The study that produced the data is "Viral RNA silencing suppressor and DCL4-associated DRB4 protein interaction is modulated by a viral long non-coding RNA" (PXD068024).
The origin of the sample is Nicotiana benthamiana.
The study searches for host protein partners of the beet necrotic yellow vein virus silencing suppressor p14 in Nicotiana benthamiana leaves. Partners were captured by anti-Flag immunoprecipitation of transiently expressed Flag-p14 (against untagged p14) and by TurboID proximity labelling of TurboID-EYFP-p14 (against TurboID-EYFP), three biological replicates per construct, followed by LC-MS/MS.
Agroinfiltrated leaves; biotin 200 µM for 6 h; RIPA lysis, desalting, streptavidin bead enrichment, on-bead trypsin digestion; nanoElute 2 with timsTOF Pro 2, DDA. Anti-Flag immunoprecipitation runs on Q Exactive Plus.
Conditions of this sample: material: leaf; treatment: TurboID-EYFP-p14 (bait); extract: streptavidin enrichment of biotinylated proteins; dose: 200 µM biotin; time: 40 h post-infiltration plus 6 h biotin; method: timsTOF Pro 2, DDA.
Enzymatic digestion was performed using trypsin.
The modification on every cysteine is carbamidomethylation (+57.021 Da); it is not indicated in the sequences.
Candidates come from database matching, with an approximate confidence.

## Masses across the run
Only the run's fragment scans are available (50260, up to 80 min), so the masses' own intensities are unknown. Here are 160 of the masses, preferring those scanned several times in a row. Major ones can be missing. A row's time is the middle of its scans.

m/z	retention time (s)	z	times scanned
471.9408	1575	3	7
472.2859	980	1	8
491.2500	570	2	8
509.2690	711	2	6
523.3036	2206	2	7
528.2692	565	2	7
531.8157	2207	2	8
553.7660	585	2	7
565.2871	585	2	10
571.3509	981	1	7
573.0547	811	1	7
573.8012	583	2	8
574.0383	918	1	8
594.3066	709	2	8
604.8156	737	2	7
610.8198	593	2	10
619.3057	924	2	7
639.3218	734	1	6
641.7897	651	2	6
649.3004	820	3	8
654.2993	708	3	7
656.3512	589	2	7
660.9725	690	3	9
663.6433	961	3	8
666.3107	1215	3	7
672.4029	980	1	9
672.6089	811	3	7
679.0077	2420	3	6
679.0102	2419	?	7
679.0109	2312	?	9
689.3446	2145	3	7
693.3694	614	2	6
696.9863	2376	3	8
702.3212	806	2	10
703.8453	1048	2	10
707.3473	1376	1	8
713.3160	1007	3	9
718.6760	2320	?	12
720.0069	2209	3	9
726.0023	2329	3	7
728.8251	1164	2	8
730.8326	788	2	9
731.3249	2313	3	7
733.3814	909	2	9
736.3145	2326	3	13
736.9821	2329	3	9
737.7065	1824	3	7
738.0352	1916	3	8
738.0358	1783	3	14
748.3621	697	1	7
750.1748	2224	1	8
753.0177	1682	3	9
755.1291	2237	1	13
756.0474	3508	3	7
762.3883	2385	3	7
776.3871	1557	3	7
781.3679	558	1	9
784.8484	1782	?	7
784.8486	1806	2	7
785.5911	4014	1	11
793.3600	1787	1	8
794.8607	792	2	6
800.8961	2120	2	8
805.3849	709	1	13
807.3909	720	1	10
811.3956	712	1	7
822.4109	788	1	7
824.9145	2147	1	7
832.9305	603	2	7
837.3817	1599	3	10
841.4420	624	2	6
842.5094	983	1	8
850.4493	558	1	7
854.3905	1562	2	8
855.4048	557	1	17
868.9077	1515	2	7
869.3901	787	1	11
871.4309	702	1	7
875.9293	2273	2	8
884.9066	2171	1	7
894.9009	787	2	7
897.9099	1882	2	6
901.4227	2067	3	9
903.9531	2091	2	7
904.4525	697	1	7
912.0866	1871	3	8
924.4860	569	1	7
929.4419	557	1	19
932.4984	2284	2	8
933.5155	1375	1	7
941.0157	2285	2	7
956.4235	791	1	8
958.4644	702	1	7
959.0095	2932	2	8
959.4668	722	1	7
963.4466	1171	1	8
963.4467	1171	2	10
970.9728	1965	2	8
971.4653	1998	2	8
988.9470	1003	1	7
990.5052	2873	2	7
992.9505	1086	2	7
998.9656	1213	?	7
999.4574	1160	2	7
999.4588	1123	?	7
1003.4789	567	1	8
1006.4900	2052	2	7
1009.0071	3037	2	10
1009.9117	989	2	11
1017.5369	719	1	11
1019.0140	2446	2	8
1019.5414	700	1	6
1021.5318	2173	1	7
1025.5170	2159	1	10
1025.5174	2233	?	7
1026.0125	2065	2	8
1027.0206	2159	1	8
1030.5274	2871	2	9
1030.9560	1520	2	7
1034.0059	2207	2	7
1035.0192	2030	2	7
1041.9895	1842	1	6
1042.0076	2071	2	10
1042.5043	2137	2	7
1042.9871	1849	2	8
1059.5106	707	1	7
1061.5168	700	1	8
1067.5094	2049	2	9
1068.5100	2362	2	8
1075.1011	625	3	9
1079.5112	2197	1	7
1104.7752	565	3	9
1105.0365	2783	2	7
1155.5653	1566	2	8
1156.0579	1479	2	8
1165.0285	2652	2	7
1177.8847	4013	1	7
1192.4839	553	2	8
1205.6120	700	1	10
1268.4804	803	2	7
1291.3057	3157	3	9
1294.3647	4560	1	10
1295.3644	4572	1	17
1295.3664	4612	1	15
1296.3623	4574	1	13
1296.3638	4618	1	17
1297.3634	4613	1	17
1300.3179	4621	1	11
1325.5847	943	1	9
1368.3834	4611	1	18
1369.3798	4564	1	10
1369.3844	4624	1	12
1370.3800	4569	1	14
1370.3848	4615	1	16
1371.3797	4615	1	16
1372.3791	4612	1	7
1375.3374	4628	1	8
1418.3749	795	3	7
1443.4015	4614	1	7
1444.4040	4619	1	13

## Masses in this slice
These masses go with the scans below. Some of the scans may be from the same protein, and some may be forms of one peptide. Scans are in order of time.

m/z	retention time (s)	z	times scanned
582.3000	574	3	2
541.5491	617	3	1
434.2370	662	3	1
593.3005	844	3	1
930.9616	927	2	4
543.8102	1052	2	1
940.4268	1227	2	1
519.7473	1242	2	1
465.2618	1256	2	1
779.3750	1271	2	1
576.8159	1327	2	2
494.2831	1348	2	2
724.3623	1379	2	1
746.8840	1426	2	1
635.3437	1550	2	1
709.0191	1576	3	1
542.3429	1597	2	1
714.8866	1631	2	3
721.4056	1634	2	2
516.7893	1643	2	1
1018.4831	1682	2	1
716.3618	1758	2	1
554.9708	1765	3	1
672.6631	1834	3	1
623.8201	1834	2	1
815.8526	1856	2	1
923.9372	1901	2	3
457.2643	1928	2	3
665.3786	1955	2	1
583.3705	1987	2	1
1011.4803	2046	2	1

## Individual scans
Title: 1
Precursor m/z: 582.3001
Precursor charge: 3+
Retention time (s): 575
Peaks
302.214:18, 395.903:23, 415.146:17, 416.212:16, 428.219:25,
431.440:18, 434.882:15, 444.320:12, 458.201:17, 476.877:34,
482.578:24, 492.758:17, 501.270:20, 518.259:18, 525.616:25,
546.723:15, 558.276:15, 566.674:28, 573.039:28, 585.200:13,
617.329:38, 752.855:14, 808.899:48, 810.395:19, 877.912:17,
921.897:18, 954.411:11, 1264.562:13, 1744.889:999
Best match: unassigned

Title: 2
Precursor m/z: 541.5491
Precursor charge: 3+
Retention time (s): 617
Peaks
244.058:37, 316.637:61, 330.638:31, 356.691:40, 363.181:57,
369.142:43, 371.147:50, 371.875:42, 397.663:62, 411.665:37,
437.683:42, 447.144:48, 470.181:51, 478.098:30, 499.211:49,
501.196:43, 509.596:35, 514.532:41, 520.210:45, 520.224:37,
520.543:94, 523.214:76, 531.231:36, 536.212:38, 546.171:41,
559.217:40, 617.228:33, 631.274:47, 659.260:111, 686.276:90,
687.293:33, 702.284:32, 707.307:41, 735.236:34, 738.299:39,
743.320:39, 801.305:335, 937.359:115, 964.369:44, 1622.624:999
Best match: M[+15.9949]NHM[+15.9949]IYDYCTDK
Reliability: 99%
Fragment assignments: y3 = 363.181, y4 = 523.214, y5 = 686.276, y6 = 801.305, y7 = 964.369, y11^2 = 738.299, b4 = 546.171, b5 = 659.260, b6^2 = 411.665, b7 = 937.359, a3 = 371.147, p-CH4SO^3 = 520.210, p = 1622.624

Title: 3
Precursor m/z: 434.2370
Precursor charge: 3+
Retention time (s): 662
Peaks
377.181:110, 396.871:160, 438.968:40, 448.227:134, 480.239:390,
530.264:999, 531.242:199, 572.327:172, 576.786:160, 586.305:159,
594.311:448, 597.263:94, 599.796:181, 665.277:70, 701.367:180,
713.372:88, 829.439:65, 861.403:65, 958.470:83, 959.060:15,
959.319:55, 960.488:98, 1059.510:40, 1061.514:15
Best match: LKTEQEHLFR
Reliability: 99%
Fragment assignments: y4 = 572.327, y5 = 701.367, y6 = 829.439, y7 = 958.470, y8 = 1059.510, y8^2 = 530.264, y9^2 = 594.311

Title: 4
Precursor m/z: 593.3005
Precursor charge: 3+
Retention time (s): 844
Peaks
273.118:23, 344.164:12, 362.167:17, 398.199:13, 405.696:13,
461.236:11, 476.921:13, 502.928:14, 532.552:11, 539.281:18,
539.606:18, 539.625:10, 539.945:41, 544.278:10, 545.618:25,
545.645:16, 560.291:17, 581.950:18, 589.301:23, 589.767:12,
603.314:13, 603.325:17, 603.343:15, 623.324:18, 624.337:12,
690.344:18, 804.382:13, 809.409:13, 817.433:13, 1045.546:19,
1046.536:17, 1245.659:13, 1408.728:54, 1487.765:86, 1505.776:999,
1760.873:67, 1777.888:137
Best match: SGQPYTVQTNVYVHGK
Reliability: 90%
Fragment assignments: y5 = 603.325, y9 = 1045.546, y11 = 1245.659, y11^2 = 623.324, y12 = 1408.728, y13 = 1505.776, y14^2 = 817.433, b3 = 273.118, y13-H2O = 1487.765, p = 1777.888, internal-PYTV = 461.236, internal-PYTVQ = 589.301, internal-PYTVQT = 690.344

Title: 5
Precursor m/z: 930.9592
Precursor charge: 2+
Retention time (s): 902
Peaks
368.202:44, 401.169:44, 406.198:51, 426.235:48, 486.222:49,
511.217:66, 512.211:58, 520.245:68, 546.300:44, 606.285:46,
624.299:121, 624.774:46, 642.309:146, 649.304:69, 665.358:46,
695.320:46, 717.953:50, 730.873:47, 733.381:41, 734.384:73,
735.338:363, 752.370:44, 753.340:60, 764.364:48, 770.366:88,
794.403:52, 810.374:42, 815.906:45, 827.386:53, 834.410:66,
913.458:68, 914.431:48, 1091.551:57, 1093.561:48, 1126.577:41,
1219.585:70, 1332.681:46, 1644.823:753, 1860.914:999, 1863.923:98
Best match: ESPSQLQGSIVSQNSSGR
Reliability: 99%
Fragment assignments: y4 = 406.198, y5 = 520.245, y7 = 735.338, y8 = 834.410, y11 = 1091.551, y12 = 1219.585, y13 = 1332.681, y14^2 = 730.873, y16 = 1644.823, b4 = 401.169, b6 = 642.309, b7 = 770.366, b8 = 827.386, b9 = 914.431, b11 = 1126.577, b5-H2O = 511.217, b6-H2O = 624.299, b7-NH3 = 753.340, b8-NH3 = 810.374, internal-PSQL = 426.235

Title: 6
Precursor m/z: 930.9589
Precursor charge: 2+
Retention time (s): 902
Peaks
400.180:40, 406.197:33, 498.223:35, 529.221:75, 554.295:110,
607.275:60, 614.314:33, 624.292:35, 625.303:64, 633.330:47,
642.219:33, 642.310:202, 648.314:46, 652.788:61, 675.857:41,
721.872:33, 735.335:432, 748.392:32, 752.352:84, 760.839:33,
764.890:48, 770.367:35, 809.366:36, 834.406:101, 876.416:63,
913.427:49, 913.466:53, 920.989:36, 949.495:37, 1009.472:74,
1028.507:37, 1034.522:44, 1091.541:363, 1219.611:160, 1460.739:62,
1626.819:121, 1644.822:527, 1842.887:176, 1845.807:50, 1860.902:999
Same precursor as scan 5 and at about the same time. Recurring here: that scan's b6, b7, y4, y7, y8, y11, y12 and y16.
Best match: ESPSQLQGSIVSQNSSGR
Reliability: 99%
Fragment assignments: y4 = 406.197, y6 = 648.314, y7 = 735.335, y8 = 834.406, y10 = 1034.522, y11 = 1091.541, y12 = 1219.611, y14 = 1460.739, y16 = 1644.822, b5 = 529.221, b6 = 642.310, b7 = 770.367, y14-H2O^2 = 721.872, y16-H2O = 1626.819, b6-H2O = 624.292, b7-H2O = 752.352, b8-H2O = 809.366, a6 = 614.314, p = 1860.902, internal-SPSQ = 400.180, internal-PSQLQ = 554.295

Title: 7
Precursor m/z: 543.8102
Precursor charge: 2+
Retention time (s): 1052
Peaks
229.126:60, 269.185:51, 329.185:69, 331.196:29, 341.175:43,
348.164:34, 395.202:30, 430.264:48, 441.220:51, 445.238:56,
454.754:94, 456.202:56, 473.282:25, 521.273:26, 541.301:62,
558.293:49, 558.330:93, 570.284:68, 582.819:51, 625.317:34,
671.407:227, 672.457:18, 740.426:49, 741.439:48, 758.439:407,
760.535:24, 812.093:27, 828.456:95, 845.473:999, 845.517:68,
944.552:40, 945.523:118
Best match: AAVSSLINSPK
Reliability: 99%
Fragment assignments: y3 = 331.196, y4 = 445.238, y5 = 558.330, y6 = 671.407, y7 = 758.439, y8 = 845.473, y9 = 944.552, b4 = 329.185, y5-NH3 = 541.301, y7-H2O = 740.426, y8-NH3 = 828.456

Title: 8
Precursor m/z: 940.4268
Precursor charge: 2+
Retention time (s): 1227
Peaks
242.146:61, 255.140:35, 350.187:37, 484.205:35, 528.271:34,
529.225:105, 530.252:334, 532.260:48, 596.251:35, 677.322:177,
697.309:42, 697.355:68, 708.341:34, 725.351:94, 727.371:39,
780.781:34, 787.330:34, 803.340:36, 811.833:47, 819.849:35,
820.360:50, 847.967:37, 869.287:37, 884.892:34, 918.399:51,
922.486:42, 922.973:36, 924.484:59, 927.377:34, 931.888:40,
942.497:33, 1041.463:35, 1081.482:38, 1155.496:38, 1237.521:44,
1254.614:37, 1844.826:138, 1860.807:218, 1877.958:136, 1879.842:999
Best match: IQDN[+0.9840]GPVNNYSFPEER
Reliability: 80%
Fragment assignments: y4 = 530.252, y5 = 677.322, y8 = 1041.463, y9 = 1155.496, y14^2 = 819.849, b2 = 242.146, b5 = 529.225, b7 = 725.351, y10-NH3 = 1237.521, p = 1879.842

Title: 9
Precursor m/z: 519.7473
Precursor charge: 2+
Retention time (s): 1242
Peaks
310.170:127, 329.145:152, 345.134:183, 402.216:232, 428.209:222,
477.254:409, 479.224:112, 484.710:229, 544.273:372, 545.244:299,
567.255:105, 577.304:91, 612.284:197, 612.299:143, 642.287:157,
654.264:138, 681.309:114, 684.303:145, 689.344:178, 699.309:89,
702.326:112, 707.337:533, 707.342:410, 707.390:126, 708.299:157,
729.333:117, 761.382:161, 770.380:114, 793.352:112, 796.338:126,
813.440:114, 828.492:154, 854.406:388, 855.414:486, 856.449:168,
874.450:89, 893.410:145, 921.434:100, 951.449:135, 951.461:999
Best match: SPFYAYYK
Reliability: 99%
Fragment assignments: y2 = 310.170, y4 = 544.273, y5 = 707.342, y6 = 854.406, y7 = 951.461, b6 = 729.333, internal-PFYAY = 642.287

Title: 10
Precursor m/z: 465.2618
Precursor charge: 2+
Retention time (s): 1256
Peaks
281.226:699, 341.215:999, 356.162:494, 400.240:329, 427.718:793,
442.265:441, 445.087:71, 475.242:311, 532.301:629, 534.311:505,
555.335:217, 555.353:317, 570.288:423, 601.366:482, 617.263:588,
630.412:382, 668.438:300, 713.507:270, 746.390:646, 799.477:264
Best match: EMLITPPK via the M+1 peak
Reliability: 99%
Fragment assignments: y3 = 341.215, y4 = 442.265, y5 = 555.353, y6 = 668.438, y7 = 799.477, y7^2 = 400.240, b3-H2O = 356.162, b5-H2O = 570.288

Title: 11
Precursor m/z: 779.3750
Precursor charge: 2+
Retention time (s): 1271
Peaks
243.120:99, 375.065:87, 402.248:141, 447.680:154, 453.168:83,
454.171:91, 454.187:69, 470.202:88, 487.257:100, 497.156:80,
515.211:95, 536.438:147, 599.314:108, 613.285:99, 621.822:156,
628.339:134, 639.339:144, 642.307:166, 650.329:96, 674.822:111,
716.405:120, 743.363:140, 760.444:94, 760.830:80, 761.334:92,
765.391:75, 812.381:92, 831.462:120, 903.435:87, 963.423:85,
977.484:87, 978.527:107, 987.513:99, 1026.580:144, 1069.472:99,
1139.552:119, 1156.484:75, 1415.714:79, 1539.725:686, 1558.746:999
Best match: [+42.0106]-TDGHQFNNISLGGR
Reliability: 90%
Fragment assignments: y4 = 402.248, y7 = 716.405, y11^2 = 621.822, y12^2 = 650.329, b4 = 453.168, b9 = 1069.472, b10 = 1156.484

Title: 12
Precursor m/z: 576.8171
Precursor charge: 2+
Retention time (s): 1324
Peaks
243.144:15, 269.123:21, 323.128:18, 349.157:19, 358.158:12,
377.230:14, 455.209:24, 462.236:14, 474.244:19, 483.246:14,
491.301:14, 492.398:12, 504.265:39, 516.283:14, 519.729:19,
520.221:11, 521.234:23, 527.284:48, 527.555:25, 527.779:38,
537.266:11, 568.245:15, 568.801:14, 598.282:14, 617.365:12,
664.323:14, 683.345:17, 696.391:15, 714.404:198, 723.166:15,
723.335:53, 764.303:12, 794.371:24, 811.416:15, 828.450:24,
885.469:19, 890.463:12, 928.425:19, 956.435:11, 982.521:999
Best match: VAPGNPIEDLK
Reliability: 99%
Fragment assignments: y4 = 504.265, y6 = 714.404, y7 = 828.450, y8 = 885.469, y9 = 982.521, y10^2 = 527.284, y6-H2O = 696.391, y7-NH3 = 811.416, y9-NH3^2 = 483.246, internal-PGN = 269.123

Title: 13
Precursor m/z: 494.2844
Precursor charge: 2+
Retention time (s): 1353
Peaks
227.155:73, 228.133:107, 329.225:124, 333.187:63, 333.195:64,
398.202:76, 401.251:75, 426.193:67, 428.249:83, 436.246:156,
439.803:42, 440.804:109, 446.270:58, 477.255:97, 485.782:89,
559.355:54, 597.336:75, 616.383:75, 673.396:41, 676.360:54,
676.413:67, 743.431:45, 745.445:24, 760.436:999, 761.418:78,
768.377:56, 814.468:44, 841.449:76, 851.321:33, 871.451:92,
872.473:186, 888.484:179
Best match: VQSGGILWK
Reliability: 99%
Fragment assignments: y2 = 333.195, y3 = 446.270, y4 = 559.355, y5 = 616.383, y6 = 673.396, y7 = 760.436, y8 = 888.484, b2 = 228.133, b8 = 841.449, y8-NH3 = 871.451

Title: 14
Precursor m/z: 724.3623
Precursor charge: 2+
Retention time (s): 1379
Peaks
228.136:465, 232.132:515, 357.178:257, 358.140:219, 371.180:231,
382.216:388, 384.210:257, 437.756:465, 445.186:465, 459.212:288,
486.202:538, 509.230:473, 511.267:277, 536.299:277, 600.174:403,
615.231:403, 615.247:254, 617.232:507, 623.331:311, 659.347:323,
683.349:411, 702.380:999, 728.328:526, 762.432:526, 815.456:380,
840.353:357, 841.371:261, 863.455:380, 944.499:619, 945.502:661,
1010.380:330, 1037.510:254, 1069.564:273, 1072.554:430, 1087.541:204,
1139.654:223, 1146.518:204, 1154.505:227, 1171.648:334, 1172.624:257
Best match: EM[+15.9949]VQEIELVEGR
Reliability: 99%
Fragment assignments: y6 = 702.380, y7 = 815.456, y8 = 944.499, y9 = 1072.554, y10 = 1171.648, b9 = 1087.541, b3-H2O = 358.140, b4-H2O = 486.202, b5-H2O = 615.247, b6-H2O = 728.328, internal-VQE = 357.178, y8 iso1 = 945.502

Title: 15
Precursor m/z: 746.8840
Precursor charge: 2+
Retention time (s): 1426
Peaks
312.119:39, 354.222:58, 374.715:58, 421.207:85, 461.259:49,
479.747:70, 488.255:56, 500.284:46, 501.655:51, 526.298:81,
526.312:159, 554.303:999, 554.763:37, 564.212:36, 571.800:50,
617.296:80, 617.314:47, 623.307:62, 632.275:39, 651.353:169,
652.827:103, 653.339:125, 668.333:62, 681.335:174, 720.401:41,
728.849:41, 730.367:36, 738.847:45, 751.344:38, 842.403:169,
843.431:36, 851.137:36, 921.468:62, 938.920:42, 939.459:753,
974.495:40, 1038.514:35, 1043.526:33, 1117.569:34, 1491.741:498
Best match: SRNPVPPPECVAGI
Reliability: 99%
Fragment assignments: y8 = 842.403, y9 = 939.459, y10 = 1038.514, b5 = 554.303, b6 = 651.353, b7^2 = 374.715, b9 = 974.495, b11^2 = 617.314, b12^2 = 652.827, b13^2 = 681.335, y9-H2O = 921.468, y11-H2O = 1117.569, a5 = 526.312, internal-PPPE = 421.207

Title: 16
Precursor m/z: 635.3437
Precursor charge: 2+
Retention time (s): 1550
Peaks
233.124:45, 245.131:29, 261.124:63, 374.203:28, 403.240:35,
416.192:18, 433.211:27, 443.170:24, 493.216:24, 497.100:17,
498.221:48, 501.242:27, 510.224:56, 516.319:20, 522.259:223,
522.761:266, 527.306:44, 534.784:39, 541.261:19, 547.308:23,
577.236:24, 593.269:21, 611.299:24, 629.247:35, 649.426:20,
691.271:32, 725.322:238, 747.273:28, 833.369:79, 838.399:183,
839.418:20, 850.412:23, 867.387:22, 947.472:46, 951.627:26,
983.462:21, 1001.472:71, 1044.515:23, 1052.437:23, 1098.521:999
Best match: ILPLDGDLNSGR
Reliability: 90%
Fragment assignments: y4 = 433.211, y8 = 833.369, y10^2 = 522.259, y4-NH3 = 416.192, y10^2 iso1 = 522.761

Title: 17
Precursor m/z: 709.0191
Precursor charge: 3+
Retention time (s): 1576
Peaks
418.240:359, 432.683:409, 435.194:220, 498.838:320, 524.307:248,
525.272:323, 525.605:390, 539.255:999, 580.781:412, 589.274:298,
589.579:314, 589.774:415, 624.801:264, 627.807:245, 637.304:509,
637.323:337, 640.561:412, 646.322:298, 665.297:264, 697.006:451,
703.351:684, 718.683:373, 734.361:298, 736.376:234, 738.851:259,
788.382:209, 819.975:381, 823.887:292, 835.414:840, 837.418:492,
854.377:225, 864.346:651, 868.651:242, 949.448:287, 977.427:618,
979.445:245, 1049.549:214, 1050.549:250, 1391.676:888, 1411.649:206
Best match: YRDQEGDLVTITTTDELR
Reliability: 90%
Fragment assignments: y6 = 734.361, y7 = 835.414, y9 = 1049.549, y9^2 = 525.272, b3 = 435.194, b7 = 864.346, b7^2 = 432.683, b8 = 977.427, b10^2 = 589.274, b12 = 1391.676, y15-NH3^2 = 837.418, b11-NH3^2 = 637.304, b14-H2O^2 = 788.382, p-NH3^3 = 703.351, b10^2 iso1 = 589.774, y9 iso1 = 1050.549

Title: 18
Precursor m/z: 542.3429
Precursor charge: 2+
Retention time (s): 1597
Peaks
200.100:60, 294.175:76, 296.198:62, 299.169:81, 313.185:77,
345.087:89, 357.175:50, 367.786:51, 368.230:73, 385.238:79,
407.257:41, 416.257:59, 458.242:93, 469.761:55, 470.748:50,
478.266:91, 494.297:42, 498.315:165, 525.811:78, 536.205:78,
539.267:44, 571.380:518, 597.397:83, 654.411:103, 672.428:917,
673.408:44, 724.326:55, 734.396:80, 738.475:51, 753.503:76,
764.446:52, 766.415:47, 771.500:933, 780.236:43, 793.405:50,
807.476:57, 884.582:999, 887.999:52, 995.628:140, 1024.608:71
Best match: AQIVTPTLLK
Reliability: 90%
Fragment assignments: y5 = 571.380, y6 = 672.428, y7 = 771.500, y8 = 884.582, b2 = 200.100, b3 = 313.185, y6-H2O = 654.411, y9-NH3 = 995.628, y9-NH3^2 = 498.315, b8-NH3 = 807.476

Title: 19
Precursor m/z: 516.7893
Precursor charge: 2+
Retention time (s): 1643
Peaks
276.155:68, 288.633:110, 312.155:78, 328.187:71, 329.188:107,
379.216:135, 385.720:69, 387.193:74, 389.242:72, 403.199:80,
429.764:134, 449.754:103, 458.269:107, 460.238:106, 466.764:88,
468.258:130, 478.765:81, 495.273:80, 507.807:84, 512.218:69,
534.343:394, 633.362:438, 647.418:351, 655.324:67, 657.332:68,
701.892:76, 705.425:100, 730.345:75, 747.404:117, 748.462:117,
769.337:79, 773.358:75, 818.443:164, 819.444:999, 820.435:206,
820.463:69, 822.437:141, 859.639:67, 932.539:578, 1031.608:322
Best match: TLANPFLEK
Reliability: 90%
Fragment assignments: y2 = 276.155, y3 = 389.242, y5 = 633.362, y6 = 747.404, y7 = 818.443

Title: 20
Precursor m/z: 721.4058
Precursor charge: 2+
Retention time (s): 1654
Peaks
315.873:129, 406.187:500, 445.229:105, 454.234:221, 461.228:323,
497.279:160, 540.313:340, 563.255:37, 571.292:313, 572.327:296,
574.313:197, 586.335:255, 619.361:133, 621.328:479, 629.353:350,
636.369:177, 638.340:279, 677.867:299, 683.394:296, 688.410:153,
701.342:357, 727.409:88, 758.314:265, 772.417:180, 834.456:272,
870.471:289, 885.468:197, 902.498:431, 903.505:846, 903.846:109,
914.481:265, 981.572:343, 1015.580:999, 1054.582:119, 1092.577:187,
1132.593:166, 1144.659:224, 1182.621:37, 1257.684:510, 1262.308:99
Best match: AINQLNTLIQEGK
Reliability: 99%
Fragment assignments: y4 = 461.228, y5 = 574.313, y8 = 902.498, y9 = 1015.580, y10^2 = 572.327, y11 = 1257.684, y11^2 = 629.353, b5 = 540.313, b9 = 981.572, y8-NH3 = 885.468

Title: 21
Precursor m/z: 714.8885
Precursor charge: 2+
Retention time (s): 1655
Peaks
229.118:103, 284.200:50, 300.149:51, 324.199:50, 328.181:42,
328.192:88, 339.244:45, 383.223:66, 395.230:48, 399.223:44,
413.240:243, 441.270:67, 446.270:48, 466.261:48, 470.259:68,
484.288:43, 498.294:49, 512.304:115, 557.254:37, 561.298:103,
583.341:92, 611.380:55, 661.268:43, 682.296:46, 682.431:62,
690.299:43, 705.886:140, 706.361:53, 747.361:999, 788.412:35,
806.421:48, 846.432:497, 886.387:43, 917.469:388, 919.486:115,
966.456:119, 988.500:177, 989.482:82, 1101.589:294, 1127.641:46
Best match: VEVLAAVGEDGITR
Reliability: 99%
Fragment assignments: y4 = 446.270, y5 = 561.298, y7 = 747.361, y8 = 846.432, y9 = 917.469, y10 = 988.500, y11 = 1101.589, b2 = 229.118, b3 = 328.192, b4 = 441.270, b5 = 512.304, b6 = 583.341, p-H2O^2 = 705.886, internal-EVLA = 413.240

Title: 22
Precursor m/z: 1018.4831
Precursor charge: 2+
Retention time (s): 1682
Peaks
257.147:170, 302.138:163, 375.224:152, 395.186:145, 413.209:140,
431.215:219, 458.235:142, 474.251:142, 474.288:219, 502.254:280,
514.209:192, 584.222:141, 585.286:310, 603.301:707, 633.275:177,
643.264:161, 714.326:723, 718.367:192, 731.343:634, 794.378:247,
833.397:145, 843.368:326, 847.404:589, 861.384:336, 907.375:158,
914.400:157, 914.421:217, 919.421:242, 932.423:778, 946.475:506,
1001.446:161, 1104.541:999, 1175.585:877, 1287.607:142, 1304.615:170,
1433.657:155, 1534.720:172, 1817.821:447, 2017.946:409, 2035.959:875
Best match: SITEATEEASAVEDEVEVK
Reliability: 99%
Fragment assignments: y3 = 375.224, y4 = 474.288, y6 = 718.367, y7 = 847.404, y8 = 946.475, y10 = 1104.541, y11 = 1175.585, y12 = 1304.615, y13 = 1433.657, y14 = 1534.720, b4 = 431.215, b5 = 502.254, b6 = 603.301, b8 = 861.384, b9 = 932.423, y12-NH3 = 1287.607, y15-H2O^2 = 794.378, y17-H2O = 1817.821, b4-H2O = 413.209, b6-H2O = 585.286, b7-H2O = 714.326, b8-H2O = 843.368, b9-H2O = 914.400, b10-H2O = 1001.446, p = 2035.959, internal-TEA = 302.138

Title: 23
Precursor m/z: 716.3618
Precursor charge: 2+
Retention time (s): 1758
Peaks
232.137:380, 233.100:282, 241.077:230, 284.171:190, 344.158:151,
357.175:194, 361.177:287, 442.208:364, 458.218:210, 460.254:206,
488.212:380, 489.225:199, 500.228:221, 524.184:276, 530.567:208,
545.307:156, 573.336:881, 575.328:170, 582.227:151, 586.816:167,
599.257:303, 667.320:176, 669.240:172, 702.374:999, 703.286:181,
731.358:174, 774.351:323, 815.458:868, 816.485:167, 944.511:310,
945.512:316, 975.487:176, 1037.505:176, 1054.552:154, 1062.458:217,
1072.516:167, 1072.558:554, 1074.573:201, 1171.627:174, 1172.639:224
Against scan 14, this peptide measures about 16.00 Da lighter. Shared peaks include that scan's y6, y7, y8, y9 and y10.
Best match: EMVQEIELVEGR
Reliability: 99%
Fragment assignments: y2 = 232.137, y3 = 361.177, y4 = 460.254, y5 = 573.336, y6 = 702.374, y7 = 815.458, y8 = 944.511, y9 = 1072.558, y10 = 1171.627, b4 = 488.212, y3-NH3 = 344.158, y9-H2O = 1054.552, b5-H2O = 599.257, a2 = 233.100, internal-VQE = 357.175, y8 iso1 = 945.512, y10 iso1 = 1172.639

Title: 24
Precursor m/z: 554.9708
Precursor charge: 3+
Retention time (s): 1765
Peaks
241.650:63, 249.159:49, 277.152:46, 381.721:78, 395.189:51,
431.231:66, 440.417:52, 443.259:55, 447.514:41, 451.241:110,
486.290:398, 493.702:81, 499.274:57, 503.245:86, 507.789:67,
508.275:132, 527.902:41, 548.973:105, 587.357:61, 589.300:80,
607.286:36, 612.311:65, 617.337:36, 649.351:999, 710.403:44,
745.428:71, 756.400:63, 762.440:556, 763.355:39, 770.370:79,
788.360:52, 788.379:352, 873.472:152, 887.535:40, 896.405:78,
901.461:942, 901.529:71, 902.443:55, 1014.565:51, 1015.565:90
Best match: SSLKAEDGLLYPLEK
Reliability: 90%
Fragment assignments: y4 = 486.290, y5 = 649.351, y6 = 762.440, y6^2 = 381.721, b8 = 788.379, b9 = 901.461, b9^2 = 451.241, b10 = 1014.565, b11^2 = 589.300, b8-H2O = 770.370, a9 = 873.472, p-H2O^3 = 548.973, internal-LY-CO = 249.159, internal-LY = 277.152

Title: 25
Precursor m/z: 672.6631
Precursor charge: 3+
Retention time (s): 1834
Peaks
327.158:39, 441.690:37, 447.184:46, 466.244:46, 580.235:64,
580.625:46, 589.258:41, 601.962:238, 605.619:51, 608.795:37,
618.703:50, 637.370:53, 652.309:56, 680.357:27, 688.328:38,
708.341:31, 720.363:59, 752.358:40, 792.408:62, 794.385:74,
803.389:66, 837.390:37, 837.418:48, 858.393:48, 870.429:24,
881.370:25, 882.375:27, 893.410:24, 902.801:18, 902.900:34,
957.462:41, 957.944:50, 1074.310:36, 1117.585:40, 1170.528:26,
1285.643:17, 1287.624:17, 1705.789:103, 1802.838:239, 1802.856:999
Best match: NVPTTM[+15.9949]AAYEIEEEFKK
Reliability: 80%
Fragment assignments: y5 = 680.357, y10 = 1285.643, y12^2 = 752.358, y14 = 1705.789, y15 = 1802.856, y12-CH4SO^2 = 720.363, y15-NH3^2 = 893.410

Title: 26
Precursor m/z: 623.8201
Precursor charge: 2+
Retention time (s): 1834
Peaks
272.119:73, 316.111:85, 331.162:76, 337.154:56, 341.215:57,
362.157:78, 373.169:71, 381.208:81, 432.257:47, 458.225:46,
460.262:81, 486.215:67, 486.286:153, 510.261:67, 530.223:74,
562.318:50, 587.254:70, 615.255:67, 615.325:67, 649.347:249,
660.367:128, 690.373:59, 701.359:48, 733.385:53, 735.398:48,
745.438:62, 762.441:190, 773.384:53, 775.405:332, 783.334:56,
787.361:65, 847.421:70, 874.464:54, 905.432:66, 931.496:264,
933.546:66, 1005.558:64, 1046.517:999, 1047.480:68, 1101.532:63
Best match: SIDGVDVEWVK
Reliability: 99%
Fragment assignments: y3 = 432.257, y5 = 660.367, y6 = 775.405, y7 = 874.464, y8 = 931.496, y9 = 1046.517, b4 = 373.169, internal-DVEW = 530.223

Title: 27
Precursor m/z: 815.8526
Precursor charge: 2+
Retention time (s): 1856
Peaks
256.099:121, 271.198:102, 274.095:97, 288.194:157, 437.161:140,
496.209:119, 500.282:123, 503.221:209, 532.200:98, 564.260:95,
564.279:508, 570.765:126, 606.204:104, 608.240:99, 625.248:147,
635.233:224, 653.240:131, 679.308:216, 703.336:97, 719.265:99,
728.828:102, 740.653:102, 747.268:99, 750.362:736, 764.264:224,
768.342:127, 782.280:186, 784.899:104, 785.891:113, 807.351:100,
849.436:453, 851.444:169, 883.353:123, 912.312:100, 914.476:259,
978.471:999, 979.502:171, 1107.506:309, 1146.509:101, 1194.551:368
Best match: SADYSEEVWM[+15.9949]EIR
Reliability: 99%
Fragment assignments: y4 = 564.279, y5 = 750.362, y6 = 849.436, y7 = 978.471, y8 = 1107.506, y9 = 1194.551, y10^2 = 679.308, b4 = 437.161, b6 = 653.240, b7 = 782.280, y4-CH4SO = 500.282, y7-CH4SO = 914.476, b6-H2O = 635.233, b7-H2O = 764.264, a6 = 625.248, p-NH3^2 = 807.351

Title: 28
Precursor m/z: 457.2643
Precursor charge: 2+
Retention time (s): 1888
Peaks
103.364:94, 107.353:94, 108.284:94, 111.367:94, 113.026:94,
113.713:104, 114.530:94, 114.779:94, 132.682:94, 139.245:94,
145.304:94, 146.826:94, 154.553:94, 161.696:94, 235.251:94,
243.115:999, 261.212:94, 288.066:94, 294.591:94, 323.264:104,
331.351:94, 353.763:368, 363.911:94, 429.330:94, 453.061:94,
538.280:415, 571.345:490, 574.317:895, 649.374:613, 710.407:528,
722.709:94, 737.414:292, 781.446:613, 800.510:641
Best match: unknown

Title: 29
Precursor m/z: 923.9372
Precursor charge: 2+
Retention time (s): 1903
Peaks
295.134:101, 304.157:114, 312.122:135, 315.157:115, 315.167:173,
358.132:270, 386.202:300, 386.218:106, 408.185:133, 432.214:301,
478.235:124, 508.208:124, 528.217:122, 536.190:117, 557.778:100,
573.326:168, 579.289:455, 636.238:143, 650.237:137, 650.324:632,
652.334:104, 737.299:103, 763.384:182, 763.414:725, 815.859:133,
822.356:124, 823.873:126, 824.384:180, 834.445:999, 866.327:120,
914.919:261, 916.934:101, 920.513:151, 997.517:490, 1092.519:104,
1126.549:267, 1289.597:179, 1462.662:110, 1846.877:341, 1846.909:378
Best match: SINAGDYEYAIAFQER
Reliability: 99%
Fragment assignments: y2 = 304.157, y3 = 432.214, y4 = 579.289, y5 = 650.324, y6 = 763.414, y7 = 834.445, y8 = 997.517, y9 = 1126.549, y10 = 1289.597, y14^2 = 823.873, b3 = 315.167, b4 = 386.202, p-H2O^2 = 914.919, internal-NAGD = 358.132

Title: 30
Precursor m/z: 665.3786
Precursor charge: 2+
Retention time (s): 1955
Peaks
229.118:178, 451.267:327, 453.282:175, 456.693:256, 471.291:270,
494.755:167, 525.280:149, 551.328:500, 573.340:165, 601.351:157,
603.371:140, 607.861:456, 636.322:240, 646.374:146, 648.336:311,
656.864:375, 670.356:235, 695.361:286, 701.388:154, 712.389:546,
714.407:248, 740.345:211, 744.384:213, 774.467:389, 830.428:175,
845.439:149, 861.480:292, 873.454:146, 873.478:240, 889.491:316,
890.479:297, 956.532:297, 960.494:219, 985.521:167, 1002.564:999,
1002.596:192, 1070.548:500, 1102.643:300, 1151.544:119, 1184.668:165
Best match: DIVLDRFPNLK
Reliability: 99%
Fragment assignments: y4 = 471.291, y6 = 774.467, y7 = 889.491, y8 = 1002.564, y9^2 = 551.328, y10^2 = 607.861, b2 = 229.118, b6 = 712.389, b8 = 956.532, b9 = 1070.548, y4-H2O = 453.282, b6-NH3 = 695.361, p-NH3^2 = 656.864

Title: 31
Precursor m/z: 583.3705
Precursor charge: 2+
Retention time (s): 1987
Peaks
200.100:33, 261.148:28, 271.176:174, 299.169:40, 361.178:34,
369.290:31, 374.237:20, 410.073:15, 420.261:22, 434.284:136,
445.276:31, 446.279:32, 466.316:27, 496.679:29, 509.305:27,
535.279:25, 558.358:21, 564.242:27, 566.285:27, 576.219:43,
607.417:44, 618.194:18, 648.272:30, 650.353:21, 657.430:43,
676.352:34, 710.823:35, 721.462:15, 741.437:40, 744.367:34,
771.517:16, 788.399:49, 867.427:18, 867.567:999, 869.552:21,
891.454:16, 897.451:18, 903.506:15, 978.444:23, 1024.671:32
Best match: AAGVPIVIAINK
Reliability: 99%
Fragment assignments: y3 = 374.237, y4 = 445.276, y5 = 558.358, y6 = 657.430, y8 = 867.567, y8^2 = 434.284, b3 = 200.100, b4 = 299.169, b6 = 509.305, b8 = 721.462, a4 = 271.176, internal-PIVIAI = 607.417

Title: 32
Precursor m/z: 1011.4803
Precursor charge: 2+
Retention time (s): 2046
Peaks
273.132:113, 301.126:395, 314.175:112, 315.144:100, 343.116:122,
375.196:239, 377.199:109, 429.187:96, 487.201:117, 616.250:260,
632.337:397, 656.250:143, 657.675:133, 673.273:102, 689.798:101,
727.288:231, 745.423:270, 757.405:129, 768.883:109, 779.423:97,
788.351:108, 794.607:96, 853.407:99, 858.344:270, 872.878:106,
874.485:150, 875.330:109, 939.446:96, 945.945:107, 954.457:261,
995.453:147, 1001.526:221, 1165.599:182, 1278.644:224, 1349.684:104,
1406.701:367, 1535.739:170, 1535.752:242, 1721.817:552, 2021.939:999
Best match: NWWEGANYQQLSAVEAR
Reliability: 99%
Fragment assignments: y3 = 375.196, y6 = 632.337, y7 = 745.423, y9 = 1001.526, y11 = 1278.644, y12 = 1349.684, y13 = 1406.701, y14 = 1535.739, y15 = 1721.817, y16^2 = 954.457, b2 = 301.126, b3 = 487.201, b4 = 616.250, b5 = 673.273, b7 = 858.344, y16-NH3^2 = 945.945, b5-NH3 = 656.250, b6-NH3 = 727.288, a2 = 273.132, p = 2021.939

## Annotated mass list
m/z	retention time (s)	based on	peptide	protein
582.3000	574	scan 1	unassigned	-
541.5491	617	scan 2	M[+15.9949]NHM[+15.9949]IYDYCTDK	a variant or close relative of Xyloglucan endotransglucosylase/hydrolase (A0A1U7XZ87)
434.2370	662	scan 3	LKTEQEHLFR	FACT complex subunit SSRP1 (A0A1U7YDG5)
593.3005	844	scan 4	SGQPYTVQTNVYVHGK	Xyloglucan endotransglucosylase/hydrolase (A0A1U7XZ87)
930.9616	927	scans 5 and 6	ESPSQLQGSIVSQNSSGR	C-terminal binding protein AN (A0A1U7WNL4)
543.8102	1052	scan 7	AAVSSLINSPK	Pentatricopeptide repeat-containing protein At3g49240 (A0A1U7W3L0)
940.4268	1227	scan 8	IQDN[+0.9840]GPVNNYSFPEER (uncertain)	a variant or close relative of G3BP-like protein (A0A1S4CQ10), if the peptide is right
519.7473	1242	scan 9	SPFYAYYK	Xyloglucan endotransglucosylase/hydrolase (A0A1U7XZ87)
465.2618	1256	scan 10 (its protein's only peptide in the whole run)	EMLITPPK via the M+1 peak	Uncharacterized protein LOC104236214 isoform X1 (A0A1U7XPI4) (rests on one peptide)
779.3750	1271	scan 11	[+42.0106]-TDGHQFNNISLGGR	FACT complex subunit SSRP1 (A0A1U7YDG5)
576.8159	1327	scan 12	VAPGNPIEDLK	CHLP
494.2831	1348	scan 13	VQSGGILWK	FACT complex subunit SSRP1 (A0A1U7YDG5)
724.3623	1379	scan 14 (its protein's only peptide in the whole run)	EM[+15.9949]VQEIELVEGR	Uncharacterized protein LOC104236214 isoform X1 (A0A1U7XPI4) (rests on one peptide)
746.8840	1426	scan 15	SRNPVPPPECVAGI	Xyloglucan endotransglucosylase/hydrolase (A0A1U7XZ87)
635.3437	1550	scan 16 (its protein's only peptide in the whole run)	ILPLDGDLNSGR	Uncharacterized protein LOC104214449 isoform X1 (A0A1U7VBQ2) (rests on one peptide)
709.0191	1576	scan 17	YRDQEGDLVTITTTDELR	Uncharacterized protein LOC104222524 (A0A1U7WBM3)
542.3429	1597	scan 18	AQIVTPTLLK	Large ribosomal subunit protein bL9c-like isoform X1 (A0AC58RZD1)
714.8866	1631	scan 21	VEVLAAVGEDGITR	C-terminal binding protein AN (A0A1U7WNL4)
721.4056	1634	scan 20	AINQLNTLIQEGK	Protein PIR isoform X1 (A0A1U7V489)
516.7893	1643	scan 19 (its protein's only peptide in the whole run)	TLANPFLEK	3-ketoacyl-CoA synthase (A0A1U7WYD1) (rests on one peptide)
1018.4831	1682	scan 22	SITEATEEASAVEDEVEVK	G3BP-like protein (A0A1S4CQ10)
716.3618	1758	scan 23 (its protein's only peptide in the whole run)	EMVQEIELVEGR	Uncharacterized protein LOC104236214 isoform X1 (A0A1U7XPI4) (rests on one peptide)
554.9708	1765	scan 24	SSLKAEDGLLYPLEK	FACT complex subunit SSRP1 (A0A1U7YDG5)
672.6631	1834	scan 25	NVPTTM[+15.9949]AAYEIEEEFKK (uncertain)	G3BP-like protein (A0A1S4CQ10), if the peptide is right
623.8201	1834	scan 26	SIDGVDVEWVK	Protein PIR isoform X1 (A0A1U7V489)
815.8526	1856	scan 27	SADYSEEVWM[+15.9949]EIR	C-terminal binding protein AN (A0A1U7WNL4)
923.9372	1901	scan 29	SINAGDYEYAIAFQER	CHLP
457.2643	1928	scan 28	unassigned	-
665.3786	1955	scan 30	DIVLDRFPNLK	Uncharacterized protein LOC104222524 (A0A1U7WBM3)
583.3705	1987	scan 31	AAGVPIVIAINK	Translation initiation factor IF-2, chloroplastic (A0A1U7XF93)
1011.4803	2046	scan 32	NWWEGANYQQLSAVEAR	Xyloglucan endotransglucosylase/hydrolase (A0A1U7XZ87)

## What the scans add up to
- Scans 2, 4, 9, 15 and 32: 5 peptides of Xyloglucan endotransglucosylase/hydrolase (LOC104239360, A0A1U7XZ87, Nicotiana sylvestris) or of its close relatives.
- Scans 3, 11, 13 and 24: 4 peptides of FACT complex subunit SSRP1 (LOC104247767, A0A1U7YDG5, Nicotiana sylvestris). These scans cover residues 2-15, 25-33, 353-367 and 408-417 of its 637 residues.
- Scans 5, 6, 21 and 27: 3 peptides of C-terminal binding protein AN (LOC104226077, A0A1U7WNL4, Nicotiana sylvestris). These scans cover residues 305-317, 389-406 and 616-629 of its 632 residues.
- Scans 10, 14 and 23: 2 peptides of Uncharacterized protein LOC104236214 isoform X1 (LOC104236214, A0A1U7XPI4, Nicotiana sylvestris). These scans cover residues 122-133 and 257-264 of its 659 residues.
- Scans 12 and 29: 2 peptides of Geranylgeranyl diphosphate reductase, chloroplastic (CHLP, Q9ZS34, Nicotiana tabacum). These scans cover residues 218-233 and 430-440 of its 464 residues.
- Scans 17 and 30: 2 peptides of Uncharacterized protein LOC104222524 (LOC104222524, A0A1U7WBM3, Nicotiana sylvestris). These scans cover residues 275-285 and 291-308 of its 706 residues.
- Scans 20 and 26: 2 peptides of Protein PIR isoform X1 (LOC104209966, A0A1U7V489, Nicotiana sylvestris). These scans cover residues 60-72 and 383-393 of its 1386 residues.